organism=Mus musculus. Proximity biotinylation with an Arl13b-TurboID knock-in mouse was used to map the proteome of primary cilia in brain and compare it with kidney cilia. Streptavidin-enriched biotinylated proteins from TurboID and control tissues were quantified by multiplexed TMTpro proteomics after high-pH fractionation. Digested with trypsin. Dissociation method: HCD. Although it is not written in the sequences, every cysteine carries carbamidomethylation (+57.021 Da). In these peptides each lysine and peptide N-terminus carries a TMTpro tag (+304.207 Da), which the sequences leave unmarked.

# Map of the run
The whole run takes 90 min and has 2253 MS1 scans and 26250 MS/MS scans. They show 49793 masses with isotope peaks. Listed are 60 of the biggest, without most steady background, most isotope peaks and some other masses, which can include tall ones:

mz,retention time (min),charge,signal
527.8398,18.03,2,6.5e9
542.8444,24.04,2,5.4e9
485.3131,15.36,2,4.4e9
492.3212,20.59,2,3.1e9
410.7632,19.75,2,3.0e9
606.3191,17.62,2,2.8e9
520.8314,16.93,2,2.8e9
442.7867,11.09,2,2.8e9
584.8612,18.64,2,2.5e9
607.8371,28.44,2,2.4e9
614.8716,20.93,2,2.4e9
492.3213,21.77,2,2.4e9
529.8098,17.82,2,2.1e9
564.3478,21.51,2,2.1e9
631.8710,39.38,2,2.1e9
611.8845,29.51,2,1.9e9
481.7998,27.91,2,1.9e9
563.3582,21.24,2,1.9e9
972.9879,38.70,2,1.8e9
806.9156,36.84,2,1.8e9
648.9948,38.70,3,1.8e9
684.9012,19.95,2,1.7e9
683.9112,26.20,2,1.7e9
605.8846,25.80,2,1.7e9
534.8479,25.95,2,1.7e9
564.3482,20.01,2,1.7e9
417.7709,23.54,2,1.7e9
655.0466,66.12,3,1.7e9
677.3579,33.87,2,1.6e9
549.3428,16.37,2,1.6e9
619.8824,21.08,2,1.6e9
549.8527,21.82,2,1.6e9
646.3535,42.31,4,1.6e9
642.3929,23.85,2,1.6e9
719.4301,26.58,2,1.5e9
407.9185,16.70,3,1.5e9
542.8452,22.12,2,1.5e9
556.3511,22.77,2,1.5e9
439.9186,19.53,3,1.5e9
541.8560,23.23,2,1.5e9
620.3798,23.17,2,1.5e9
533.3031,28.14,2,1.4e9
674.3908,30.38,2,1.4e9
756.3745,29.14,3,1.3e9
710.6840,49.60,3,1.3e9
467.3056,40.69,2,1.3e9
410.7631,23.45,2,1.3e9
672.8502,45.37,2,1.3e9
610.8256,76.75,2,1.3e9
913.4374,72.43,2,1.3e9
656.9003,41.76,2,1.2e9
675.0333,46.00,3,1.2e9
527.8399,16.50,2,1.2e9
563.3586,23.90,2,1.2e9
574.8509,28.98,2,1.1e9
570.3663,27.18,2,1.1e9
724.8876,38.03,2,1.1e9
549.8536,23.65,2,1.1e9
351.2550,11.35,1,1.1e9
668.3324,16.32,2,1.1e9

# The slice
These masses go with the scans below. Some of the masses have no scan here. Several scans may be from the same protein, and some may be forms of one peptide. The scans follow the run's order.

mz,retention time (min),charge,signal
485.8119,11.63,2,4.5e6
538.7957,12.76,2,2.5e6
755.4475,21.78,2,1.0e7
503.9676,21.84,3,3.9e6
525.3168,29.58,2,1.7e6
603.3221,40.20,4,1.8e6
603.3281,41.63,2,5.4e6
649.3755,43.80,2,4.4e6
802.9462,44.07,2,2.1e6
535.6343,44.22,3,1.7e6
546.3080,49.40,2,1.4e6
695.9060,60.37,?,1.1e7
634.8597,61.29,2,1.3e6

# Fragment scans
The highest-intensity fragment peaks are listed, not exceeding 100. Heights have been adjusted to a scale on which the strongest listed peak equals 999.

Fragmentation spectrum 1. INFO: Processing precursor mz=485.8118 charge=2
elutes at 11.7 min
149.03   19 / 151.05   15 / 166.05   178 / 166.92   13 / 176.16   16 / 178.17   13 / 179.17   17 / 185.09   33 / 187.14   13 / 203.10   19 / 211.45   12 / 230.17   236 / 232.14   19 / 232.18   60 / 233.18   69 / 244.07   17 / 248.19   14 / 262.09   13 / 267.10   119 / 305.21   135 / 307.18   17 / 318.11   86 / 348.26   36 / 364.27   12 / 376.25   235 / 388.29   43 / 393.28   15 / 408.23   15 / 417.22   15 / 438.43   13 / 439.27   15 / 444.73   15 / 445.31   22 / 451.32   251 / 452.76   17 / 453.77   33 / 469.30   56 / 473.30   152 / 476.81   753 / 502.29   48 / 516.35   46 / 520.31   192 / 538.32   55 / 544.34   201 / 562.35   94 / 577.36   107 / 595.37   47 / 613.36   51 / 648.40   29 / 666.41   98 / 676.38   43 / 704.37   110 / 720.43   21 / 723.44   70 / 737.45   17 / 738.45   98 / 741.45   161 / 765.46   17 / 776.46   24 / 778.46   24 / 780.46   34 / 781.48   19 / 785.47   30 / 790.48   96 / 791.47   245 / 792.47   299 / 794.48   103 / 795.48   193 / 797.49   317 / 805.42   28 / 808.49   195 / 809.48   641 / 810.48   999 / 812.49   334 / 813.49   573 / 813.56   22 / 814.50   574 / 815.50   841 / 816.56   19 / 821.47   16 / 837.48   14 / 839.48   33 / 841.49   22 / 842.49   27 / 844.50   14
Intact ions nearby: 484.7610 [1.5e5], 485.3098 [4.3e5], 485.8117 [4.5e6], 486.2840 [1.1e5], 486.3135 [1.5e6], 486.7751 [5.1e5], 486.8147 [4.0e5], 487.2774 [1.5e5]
Peptide call: not identified

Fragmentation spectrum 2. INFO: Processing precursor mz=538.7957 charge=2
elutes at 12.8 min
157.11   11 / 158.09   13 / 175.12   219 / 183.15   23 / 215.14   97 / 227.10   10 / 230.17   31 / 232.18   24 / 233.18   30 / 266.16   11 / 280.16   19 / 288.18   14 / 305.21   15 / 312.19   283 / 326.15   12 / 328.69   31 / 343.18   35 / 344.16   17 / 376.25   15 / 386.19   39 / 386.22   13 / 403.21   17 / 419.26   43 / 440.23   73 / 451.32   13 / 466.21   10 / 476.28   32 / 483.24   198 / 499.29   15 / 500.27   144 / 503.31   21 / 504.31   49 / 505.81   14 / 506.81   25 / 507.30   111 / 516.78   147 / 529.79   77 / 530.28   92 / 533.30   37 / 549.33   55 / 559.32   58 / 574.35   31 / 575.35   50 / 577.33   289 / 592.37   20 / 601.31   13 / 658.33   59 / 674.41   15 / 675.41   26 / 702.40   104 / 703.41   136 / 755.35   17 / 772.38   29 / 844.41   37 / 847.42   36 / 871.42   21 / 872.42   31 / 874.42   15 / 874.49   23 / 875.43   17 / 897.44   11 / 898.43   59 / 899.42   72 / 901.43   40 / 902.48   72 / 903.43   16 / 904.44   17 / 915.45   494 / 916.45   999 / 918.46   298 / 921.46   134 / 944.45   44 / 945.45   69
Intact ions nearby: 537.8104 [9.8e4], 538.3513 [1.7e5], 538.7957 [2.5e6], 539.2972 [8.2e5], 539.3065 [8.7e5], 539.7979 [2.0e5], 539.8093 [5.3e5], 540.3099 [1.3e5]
Peptide call: NGTPPMR
Est. probability: 0.95
Source protein: Splicing factor 3B subunit 1 (Sf3b1, Q99NB9)
What each peak is: 157.11 = y1-18; 158.09 = y1-17; 175.12 = y1; 305.21 = cleaved tag; 326.15 = int PPM; 386.19 = y3-17; 403.21 = y3; 419.26 = b1; 476.28 = b2; 483.24 = y4-17; 500.27 = y4; 529.79 = prec-18^2; 530.28 = prec-17^2; 549.33 = a3; 559.32 = b3-18; 577.33 = b3; 601.31 = y5; 658.33 = y6; 902.48 = b6

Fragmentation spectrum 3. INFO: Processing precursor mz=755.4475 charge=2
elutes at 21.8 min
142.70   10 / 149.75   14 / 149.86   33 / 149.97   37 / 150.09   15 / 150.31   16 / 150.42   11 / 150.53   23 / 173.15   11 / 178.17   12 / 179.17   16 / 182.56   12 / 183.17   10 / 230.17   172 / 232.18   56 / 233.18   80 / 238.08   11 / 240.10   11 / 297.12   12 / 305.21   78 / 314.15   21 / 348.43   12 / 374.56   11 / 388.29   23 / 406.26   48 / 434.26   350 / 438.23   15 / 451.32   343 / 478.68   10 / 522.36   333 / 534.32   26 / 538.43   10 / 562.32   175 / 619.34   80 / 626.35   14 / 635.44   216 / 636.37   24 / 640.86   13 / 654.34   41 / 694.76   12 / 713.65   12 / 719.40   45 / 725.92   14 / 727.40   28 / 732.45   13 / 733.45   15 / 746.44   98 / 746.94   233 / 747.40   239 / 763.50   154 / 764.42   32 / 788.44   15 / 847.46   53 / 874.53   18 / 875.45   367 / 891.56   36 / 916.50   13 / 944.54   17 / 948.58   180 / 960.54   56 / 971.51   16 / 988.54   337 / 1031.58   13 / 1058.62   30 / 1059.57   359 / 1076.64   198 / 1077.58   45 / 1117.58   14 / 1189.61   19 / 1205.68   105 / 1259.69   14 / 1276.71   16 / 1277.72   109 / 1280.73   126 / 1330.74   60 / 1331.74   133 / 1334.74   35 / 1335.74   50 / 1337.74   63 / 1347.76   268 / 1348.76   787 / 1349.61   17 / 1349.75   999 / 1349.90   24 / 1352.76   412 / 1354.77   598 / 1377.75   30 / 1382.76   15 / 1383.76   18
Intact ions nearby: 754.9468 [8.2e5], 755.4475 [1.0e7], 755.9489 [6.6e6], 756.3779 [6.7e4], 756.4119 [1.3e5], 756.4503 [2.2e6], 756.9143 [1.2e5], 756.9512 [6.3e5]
Peptide call: EQGQQLAK
Est. probability: 0.99
Source protein: Ras-related protein Rab-15 (Rab15, Q8K386)
What each peak is: 305.21 = cleaved tag; 314.15 = int QGQ; 406.26 = a1; 434.26 = b1; 451.32 = y1; 522.36 = y2; 534.32 = a2; 562.32 = b2; 619.34 = b3; 635.44 = y3; 719.40 = a4; 746.44 = prec-18^2; 746.94 = prec-17^2; 747.40 = b4; 763.50 = y4; 847.46 = a5; 874.53 = y5-17; 875.45 = b5; 891.56 = y5; 948.58 = y6; 960.54 = a6; 971.51 = b6-17; 988.54 = b6; 1031.58 = a7; 1059.57 = b7; 1076.64 = y7

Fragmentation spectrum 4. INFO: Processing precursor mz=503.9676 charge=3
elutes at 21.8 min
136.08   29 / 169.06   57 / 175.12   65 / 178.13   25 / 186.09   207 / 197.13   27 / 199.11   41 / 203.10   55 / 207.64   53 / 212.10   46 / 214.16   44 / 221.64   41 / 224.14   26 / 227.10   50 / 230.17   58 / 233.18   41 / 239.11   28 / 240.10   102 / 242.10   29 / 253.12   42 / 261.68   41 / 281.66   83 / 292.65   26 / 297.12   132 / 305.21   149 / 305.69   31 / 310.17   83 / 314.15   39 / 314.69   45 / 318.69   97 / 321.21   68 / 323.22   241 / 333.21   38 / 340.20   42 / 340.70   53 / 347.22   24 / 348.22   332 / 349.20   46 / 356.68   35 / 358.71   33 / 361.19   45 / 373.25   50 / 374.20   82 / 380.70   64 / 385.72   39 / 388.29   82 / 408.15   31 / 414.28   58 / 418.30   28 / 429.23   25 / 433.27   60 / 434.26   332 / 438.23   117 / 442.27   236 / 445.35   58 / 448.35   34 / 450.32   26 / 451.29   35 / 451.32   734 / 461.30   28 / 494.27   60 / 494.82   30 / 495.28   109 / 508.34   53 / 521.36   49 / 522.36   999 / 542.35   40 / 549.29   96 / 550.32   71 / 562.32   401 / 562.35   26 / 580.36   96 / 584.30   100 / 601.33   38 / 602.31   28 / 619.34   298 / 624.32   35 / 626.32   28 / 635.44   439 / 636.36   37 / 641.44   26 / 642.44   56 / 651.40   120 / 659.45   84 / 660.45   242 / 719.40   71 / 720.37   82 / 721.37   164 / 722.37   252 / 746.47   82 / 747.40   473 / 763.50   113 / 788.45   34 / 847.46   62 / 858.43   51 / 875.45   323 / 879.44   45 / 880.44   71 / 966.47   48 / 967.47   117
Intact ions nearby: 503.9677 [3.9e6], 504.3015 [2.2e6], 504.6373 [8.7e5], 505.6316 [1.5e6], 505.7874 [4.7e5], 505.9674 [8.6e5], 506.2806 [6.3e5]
Same neutral mass as scan 3, in a different charge state and at about the same time. Recurring here: that scan's b2, b3, b4, b5, y1, y2, y3 and y4.
Peptide call: EQGQQLAK
Est. probability: 0.99
Source protein: Ras-related protein Rab-15 (Rab15, Q8K386)
What each peak is: 186.09 = int QG; 261.68 = y2^2; 305.21 = cleaved tag; 314.15 = int QGQ; 434.26 = b1; 451.32 = y1; 522.36 = y2; 562.32 = b2; 601.33 = b3-18; 602.31 = b3-17; 619.34 = b3; 635.44 = y3; 719.40 = a4; 746.47 = y4-17; 747.40 = b4; 763.50 = y4; 847.46 = a5; 858.43 = b5-17; 875.45 = b5

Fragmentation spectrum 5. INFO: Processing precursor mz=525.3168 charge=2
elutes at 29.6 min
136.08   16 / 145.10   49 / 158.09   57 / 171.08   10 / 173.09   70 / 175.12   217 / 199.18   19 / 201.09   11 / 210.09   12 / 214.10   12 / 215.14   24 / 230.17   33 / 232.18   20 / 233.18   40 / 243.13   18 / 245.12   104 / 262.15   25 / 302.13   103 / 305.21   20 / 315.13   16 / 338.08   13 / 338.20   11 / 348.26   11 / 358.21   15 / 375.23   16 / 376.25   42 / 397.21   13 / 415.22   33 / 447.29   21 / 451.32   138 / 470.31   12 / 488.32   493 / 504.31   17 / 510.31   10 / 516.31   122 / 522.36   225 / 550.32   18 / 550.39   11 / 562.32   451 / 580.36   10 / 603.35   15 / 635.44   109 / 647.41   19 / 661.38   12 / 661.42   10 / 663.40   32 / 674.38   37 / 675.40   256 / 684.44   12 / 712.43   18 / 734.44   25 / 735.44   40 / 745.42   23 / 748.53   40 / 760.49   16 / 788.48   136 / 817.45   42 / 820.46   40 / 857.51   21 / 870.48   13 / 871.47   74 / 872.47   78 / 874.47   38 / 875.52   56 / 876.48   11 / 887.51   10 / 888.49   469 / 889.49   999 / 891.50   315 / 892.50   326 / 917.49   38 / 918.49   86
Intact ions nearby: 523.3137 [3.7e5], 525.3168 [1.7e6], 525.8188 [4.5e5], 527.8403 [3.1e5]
Peptide call: AADLISR
Est. probability: 0.99
Source protein: Splicing factor 3B subunit 1 (Sf3b1, Q99NB9)
What each peak is: 158.09 = y1-17; 175.12 = y1; 245.12 = y2-17; 262.15 = y2; 305.21 = cleaved tag; 348.26 = a1; 358.21 = y3-17; 375.23 = y3; 376.25 = b1; 447.29 = b2; 470.31 = y4-18; 488.32 = y4; 516.31 = prec-18^2; 562.32 = b3; 603.35 = y5; 647.41 = a4; 674.38 = y6; 675.40 = b4; 760.49 = a5; 788.48 = b5; 857.51 = b6-18; 875.52 = b6

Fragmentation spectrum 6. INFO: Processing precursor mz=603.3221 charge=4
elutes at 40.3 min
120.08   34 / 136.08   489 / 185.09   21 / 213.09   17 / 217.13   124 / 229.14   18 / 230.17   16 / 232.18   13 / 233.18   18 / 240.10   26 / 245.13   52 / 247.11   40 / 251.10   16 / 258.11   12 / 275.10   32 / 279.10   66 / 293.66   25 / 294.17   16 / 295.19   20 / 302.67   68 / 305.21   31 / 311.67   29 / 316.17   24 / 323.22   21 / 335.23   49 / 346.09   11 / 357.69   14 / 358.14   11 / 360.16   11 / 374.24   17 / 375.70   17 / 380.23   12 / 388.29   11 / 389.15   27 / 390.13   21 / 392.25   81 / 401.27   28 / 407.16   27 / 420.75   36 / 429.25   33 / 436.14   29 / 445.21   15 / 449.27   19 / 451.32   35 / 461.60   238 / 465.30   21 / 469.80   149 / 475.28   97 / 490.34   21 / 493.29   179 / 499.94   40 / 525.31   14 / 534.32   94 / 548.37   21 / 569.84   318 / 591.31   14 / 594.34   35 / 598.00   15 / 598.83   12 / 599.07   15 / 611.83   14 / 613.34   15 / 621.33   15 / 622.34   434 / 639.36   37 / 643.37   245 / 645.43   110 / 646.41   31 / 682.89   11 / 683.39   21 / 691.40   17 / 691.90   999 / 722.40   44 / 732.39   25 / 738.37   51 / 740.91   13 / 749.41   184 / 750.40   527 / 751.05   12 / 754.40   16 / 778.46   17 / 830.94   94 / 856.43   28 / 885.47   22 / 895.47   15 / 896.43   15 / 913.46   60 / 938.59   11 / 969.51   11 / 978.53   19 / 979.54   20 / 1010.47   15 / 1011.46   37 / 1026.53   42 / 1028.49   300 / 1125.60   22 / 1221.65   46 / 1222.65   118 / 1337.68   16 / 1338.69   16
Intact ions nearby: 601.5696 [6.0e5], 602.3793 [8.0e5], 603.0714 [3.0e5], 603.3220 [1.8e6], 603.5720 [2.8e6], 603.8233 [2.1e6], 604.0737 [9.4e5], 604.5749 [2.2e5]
Peptide call: STEQYDPFAEHRPPK
Est. probability: 0.99
Source protein: Splicing factor 3B subunit 1 (Sf3b1, Q99NB9)
What each peak is: 120.08 = immonium F; 136.08 = immonium Y; 185.09 = int DP-28; 213.09 = int DP; 217.13 = int PF-28; 240.10 = int EQ-18; 245.13 = int PF; 251.10 = int YD-28; 258.11 = int EQ; 279.10 = int YD; 294.17 = int HR; 305.21 = cleaved tag; 316.17 = int PFA; 360.16 = int DPF; 380.23 = y7^3; 392.25 = b1; 401.27 = y4^2; 407.16 = int QYD; 429.25 = y8^3; 445.21 = int PFAE; 451.32 = y1; 461.60 = y9^3; 465.30 = a2; 469.80 = y5^2; 475.28 = b2-18; 493.29 = b2; 499.94 = y10^3; 525.31 = y6-18^2; 534.32 = y6^2; 548.37 = y2; 569.84 = y7^2; 594.34 = a3; 599.07 = prec-17^4; 622.34 = b3; 643.37 = y8^2; 645.43 = y3; 682.89 = y9-18^2; 683.39 = y9-17^2; 691.90 = y9^2; 722.40 = a4; 732.39 = b4-18; 738.37 = int PFAEHR; 749.41 = y10^2; 750.40 = b4; 830.94 = y11^2; 885.47 = a5; 896.43 = b5-17; 913.46 = b5; 938.59 = y5; 1010.47 = b6-18; 1011.46 = b6-17; 1028.49 = b6

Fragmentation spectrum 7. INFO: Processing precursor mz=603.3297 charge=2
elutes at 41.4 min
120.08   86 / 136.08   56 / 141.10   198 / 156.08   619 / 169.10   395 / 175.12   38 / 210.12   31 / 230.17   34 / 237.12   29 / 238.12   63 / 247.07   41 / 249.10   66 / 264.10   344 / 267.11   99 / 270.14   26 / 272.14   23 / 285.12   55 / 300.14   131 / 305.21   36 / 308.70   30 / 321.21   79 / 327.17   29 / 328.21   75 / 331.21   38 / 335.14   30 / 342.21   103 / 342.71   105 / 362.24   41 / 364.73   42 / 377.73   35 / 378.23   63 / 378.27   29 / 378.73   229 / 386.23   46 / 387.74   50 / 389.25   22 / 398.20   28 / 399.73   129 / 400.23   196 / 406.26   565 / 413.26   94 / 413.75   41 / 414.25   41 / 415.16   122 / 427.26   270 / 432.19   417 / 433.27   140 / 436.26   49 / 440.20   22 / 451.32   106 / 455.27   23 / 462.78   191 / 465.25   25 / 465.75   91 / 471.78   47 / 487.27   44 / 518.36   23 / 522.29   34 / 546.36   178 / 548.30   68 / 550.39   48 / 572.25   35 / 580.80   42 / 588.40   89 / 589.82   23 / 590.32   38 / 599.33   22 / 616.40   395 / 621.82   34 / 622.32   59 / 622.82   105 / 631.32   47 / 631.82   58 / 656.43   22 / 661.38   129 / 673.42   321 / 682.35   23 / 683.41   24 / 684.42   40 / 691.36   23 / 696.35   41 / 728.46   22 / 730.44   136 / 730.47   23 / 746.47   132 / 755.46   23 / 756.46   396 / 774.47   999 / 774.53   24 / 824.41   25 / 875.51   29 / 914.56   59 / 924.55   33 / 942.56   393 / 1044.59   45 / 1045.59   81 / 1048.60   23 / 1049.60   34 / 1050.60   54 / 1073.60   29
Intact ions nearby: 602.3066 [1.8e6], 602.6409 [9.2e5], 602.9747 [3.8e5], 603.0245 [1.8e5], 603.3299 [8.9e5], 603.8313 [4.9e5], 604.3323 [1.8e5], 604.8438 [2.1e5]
Peptide call: TPIGTPAMN
Est. probability: 0.99
Source protein: Splicing factor 3B subunit 1 (Sf3b1, Q99NB9)
What each peak is: 141.10 = int PA-28; 169.10 = int PA; 247.07 = y2-17; 264.10 = y2; 270.14 = int TPA; 300.14 = int PAM; 305.21 = cleaved tag; 327.17 = int GTPA; 335.14 = y3; 378.27 = a1; 406.26 = b1; 415.16 = y4-17; 432.19 = y4; 572.25 = y6-18; 588.40 = a3; 616.40 = b3; 673.42 = b4; 746.47 = a5; 756.46 = b5-18; 774.47 = b5; 914.56 = a7; 924.55 = b7-18; 942.56 = b7; 1073.60 = b8

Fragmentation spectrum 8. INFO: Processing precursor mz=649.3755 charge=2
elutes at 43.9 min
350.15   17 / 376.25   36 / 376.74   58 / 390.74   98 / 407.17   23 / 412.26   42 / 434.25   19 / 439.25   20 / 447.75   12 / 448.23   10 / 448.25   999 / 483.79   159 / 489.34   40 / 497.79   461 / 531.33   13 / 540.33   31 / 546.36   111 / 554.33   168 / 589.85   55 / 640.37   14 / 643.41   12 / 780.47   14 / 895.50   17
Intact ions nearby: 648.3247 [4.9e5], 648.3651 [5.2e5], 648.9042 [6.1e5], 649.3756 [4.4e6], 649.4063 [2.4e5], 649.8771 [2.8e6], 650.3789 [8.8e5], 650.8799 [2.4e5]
Peptide call: AIGPHDVLAT
Est. probability: 0.99
Source protein: Splicing factor 3B subunit 1 (Sf3b1, Q99NB9)
What each peak is: 350.15 = int PHD; 376.25 = b1; 390.74 = b5^2; 407.17 = int GPHD; 439.25 = b6-18^2; 448.25 = b6^2; 489.34 = b2; 497.79 = b7^2; 546.36 = b3; 554.33 = b8^2; 589.85 = b9^2; 640.37 = prec-18^2; 643.41 = b4; 780.47 = b5; 895.50 = b6

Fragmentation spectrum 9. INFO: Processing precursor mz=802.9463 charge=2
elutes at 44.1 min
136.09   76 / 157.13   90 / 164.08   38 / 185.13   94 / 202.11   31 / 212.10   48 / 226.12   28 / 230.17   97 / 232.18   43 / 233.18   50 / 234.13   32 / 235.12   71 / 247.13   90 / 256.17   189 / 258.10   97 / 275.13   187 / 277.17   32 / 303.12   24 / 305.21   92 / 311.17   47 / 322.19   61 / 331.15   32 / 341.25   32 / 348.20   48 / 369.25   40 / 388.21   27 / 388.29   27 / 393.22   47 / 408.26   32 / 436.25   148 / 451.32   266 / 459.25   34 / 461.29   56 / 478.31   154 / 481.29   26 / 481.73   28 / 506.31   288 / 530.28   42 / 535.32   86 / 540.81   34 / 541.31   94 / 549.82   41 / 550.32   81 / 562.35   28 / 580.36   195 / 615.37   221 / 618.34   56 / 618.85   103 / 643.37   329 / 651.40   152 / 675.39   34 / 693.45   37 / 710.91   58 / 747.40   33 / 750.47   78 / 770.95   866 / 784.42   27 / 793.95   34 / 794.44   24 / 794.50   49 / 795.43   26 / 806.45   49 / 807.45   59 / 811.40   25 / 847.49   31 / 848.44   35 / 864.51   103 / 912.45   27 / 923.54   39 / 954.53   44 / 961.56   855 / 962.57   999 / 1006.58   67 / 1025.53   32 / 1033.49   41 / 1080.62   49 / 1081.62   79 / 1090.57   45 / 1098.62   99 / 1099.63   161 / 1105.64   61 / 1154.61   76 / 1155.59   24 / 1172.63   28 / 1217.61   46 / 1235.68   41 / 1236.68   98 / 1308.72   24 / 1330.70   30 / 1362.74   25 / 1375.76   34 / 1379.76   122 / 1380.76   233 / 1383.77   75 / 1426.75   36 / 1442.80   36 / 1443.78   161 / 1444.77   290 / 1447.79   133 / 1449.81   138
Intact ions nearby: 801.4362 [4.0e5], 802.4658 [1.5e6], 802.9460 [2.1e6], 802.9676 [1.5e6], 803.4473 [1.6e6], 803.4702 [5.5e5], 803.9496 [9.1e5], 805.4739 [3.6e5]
Peptide call: MVM(+15.99)ETIEK
Est. probability: 0.90
Source protein: Splicing factor 3B subunit 1 (Sf3b1, Q99NB9)
What each peak is: 305.21 = cleaved tag; 408.26 = a1; 436.25 = b1; 451.32 = y1; 535.32 = b2; 562.35 = y2-18; 580.36 = y2; 693.45 = y3; 747.40 = b4-64; 770.95 = prec-64^2; 794.44 = prec-17^2; 811.40 = b4; 912.45 = b5; 923.54 = y5; 1006.58 = y6-64; 1025.53 = b6; 1090.57 = b7-64; 1105.64 = y7-64

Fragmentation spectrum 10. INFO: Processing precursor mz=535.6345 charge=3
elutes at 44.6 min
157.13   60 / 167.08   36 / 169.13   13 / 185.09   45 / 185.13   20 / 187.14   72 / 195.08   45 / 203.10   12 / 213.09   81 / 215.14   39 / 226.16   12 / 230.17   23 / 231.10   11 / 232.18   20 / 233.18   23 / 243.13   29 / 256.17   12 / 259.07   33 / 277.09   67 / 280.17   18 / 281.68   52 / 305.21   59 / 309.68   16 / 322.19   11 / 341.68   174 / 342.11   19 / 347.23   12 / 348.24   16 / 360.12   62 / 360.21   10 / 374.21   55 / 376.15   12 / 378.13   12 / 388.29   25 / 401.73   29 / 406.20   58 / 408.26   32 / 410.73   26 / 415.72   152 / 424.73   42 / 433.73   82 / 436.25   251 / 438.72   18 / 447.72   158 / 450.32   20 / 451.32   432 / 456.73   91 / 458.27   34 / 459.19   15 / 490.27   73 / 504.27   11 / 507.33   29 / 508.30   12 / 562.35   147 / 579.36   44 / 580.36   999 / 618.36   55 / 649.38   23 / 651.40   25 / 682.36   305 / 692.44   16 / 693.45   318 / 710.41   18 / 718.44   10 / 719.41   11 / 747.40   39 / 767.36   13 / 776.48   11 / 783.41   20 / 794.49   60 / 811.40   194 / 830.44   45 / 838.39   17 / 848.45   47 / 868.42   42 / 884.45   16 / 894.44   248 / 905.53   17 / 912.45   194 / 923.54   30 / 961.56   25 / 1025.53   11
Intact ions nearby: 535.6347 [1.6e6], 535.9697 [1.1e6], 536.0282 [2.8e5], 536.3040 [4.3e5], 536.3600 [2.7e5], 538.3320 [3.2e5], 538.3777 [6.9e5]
The same neutral mass as scan 9, at another charge and at about the same time. Recurring here: that scan's b1, b4, b5, b6, y1, y2, y3 and y5.
Peptide call: MVM(+15.99)ETIEK
Est. probability: 0.95
Source protein: Splicing factor 3B subunit 1 (Sf3b1, Q99NB9)
What each peak is: 187.14 = int TI-28; 203.10 = int ET-28; 213.09 = int ET-18; 215.14 = int TI; 226.16 = y1^2; 231.10 = int ET; 243.13 = int IE; 259.07 = int M(+15.99)E-18; 277.09 = int M(+15.99)E; 281.68 = y2-18^2; 305.21 = cleaved tag; 347.23 = y3^2; 360.12 = int M(+15.99)ET-18; 376.15 = int VM(+15.99)E; 378.13 = int M(+15.99)ET; 408.26 = a1; 436.25 = b1; 451.32 = y1; 507.33 = a2; 562.35 = y2-18; 580.36 = y2; 618.36 = b3-64; 682.36 = b3; 693.45 = y3; 747.40 = b4-64; 776.48 = y4-18; 783.41 = a4; 794.49 = y4; 811.40 = b4; 848.45 = b5-64; 884.45 = a5; 894.44 = b5-18; 905.53 = y5-18; 912.45 = b5; 923.54 = y5; 1025.53 = b6

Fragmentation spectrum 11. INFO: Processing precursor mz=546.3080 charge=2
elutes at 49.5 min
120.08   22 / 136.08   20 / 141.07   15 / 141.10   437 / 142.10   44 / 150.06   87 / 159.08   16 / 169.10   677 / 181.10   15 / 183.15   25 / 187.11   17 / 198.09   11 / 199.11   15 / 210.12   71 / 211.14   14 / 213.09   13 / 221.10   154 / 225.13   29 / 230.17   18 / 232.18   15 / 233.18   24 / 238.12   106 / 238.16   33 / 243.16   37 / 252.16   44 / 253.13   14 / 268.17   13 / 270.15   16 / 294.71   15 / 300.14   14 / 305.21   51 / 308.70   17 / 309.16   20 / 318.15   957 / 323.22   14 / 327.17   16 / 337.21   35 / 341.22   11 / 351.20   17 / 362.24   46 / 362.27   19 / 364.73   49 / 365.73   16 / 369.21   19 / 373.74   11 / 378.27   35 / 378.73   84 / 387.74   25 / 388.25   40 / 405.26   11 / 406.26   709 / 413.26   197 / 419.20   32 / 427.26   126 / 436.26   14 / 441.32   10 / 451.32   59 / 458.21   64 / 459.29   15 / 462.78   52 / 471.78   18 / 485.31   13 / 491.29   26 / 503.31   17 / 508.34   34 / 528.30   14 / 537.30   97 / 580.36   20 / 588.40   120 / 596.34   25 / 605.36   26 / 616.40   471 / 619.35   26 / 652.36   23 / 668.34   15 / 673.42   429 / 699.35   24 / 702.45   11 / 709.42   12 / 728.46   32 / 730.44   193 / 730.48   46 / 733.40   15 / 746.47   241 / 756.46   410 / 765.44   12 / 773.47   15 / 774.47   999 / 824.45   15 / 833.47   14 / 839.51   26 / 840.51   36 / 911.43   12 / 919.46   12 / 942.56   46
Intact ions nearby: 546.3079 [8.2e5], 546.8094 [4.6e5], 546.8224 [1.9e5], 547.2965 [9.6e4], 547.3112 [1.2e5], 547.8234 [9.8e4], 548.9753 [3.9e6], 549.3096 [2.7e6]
Relative to scan 7, this peptide measures about 114.04 Da lighter. Recurring here: that scan's b1, b3, b4, b5 and b7. Shifted by that mass: that scan's y2 to 150.06 (y1 here), y3 to 221.10 (y2 here), y4 to 318.15 (y3 here).
Peptide call: TPIGTPAM
Est. probability: 0.99
Source protein: Splicing factor 3B subunit 1 (Sf3b1, Q99NB9)
What each peak is: 141.07 = int GT-18; 141.10 = int PA-28; 150.06 = y1; 159.08 = int GT; 169.10 = int PA; 181.10 = int TP-18; 183.15 = int PI-28; 199.11 = int TP; 211.14 = int PI; 221.10 = y2; 268.17 = int PIG; 270.15 = int TPA; 300.14 = y3-18; 305.21 = cleaved tag; 318.15 = y3; 327.17 = int GTPA; 369.21 = int PIGT; 378.27 = a1; 406.26 = b1; 419.20 = y4; 458.21 = y5-18; 485.31 = b2-18; 503.31 = b2; 537.30 = prec-18^2; 588.40 = a3; 616.40 = b3; 668.34 = y7-18; 673.42 = b4; 746.47 = a5; 756.46 = b5-18; 774.47 = b5; 942.56 = b7

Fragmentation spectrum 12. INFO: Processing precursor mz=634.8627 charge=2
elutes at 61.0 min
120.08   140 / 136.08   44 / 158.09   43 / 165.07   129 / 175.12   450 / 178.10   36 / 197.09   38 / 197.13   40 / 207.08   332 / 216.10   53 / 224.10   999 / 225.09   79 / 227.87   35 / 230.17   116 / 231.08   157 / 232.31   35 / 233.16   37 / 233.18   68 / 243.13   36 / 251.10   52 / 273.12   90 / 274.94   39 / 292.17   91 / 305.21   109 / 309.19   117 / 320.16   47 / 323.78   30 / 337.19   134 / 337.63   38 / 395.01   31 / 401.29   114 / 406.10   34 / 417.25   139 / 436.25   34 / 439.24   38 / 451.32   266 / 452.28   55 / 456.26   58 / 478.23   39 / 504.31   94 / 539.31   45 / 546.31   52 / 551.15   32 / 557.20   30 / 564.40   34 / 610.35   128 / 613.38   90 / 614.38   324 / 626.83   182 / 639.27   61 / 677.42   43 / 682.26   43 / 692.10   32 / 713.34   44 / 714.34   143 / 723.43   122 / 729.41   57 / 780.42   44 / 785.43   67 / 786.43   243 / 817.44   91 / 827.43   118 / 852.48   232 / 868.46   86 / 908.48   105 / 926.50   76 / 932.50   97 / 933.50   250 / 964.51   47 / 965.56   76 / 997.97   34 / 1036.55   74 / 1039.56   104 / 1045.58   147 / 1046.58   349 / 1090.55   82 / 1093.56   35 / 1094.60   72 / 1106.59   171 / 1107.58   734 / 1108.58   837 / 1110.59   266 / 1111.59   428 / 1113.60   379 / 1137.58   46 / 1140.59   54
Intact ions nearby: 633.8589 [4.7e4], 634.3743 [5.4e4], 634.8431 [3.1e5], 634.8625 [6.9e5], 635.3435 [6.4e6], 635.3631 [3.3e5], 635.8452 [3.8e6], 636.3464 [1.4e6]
Peptide call: FSALELER
Est. probability: 0.90
Source protein: Hexosyltransferase (mKIAA1402, Q80TE1)
What each peak is: 120.08 = immonium F; 158.09 = y1-17; 175.12 = y1; 305.21 = cleaved tag; 417.25 = y3; 452.28 = b1; 539.31 = b2; 610.35 = b3; 723.43 = b4; 817.44 = y7; 852.48 = b5; 965.56 = b6; 1094.60 = b7

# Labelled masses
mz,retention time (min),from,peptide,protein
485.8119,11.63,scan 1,unknown,-
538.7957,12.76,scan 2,NGTPPMR,Sf3b1
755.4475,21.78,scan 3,EQGQQLAK,Rab15
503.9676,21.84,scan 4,EQGQQLAK,Rab15
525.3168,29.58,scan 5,AADLISR,Sf3b1
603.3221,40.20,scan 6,STEQYDPFAEHRPPK,Sf3b1
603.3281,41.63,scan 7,TPIGTPAMN,Sf3b1
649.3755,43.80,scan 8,AIGPHDVLAT,Sf3b1
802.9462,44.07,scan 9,MVM(+15.99)ETIEK,Sf3b1
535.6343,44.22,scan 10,MVM(+15.99)ETIEK,Sf3b1
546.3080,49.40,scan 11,TPIGTPAM,Sf3b1
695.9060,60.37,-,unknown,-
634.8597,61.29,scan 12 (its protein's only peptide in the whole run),FSALELER,Hexosyltransferase (Q80TE1) (rests on one peptide)

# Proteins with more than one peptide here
- Scans 2, 5, 6, 7, 8, 9, 10 and 11: 7 peptides of Splicing factor 3B subunit 1 (Sf3b1, Q99NB9). These scans cover residues 97-111, 358-366, 506-512, 867-874, 951-957 and 1087-1096 of its 1304 residues.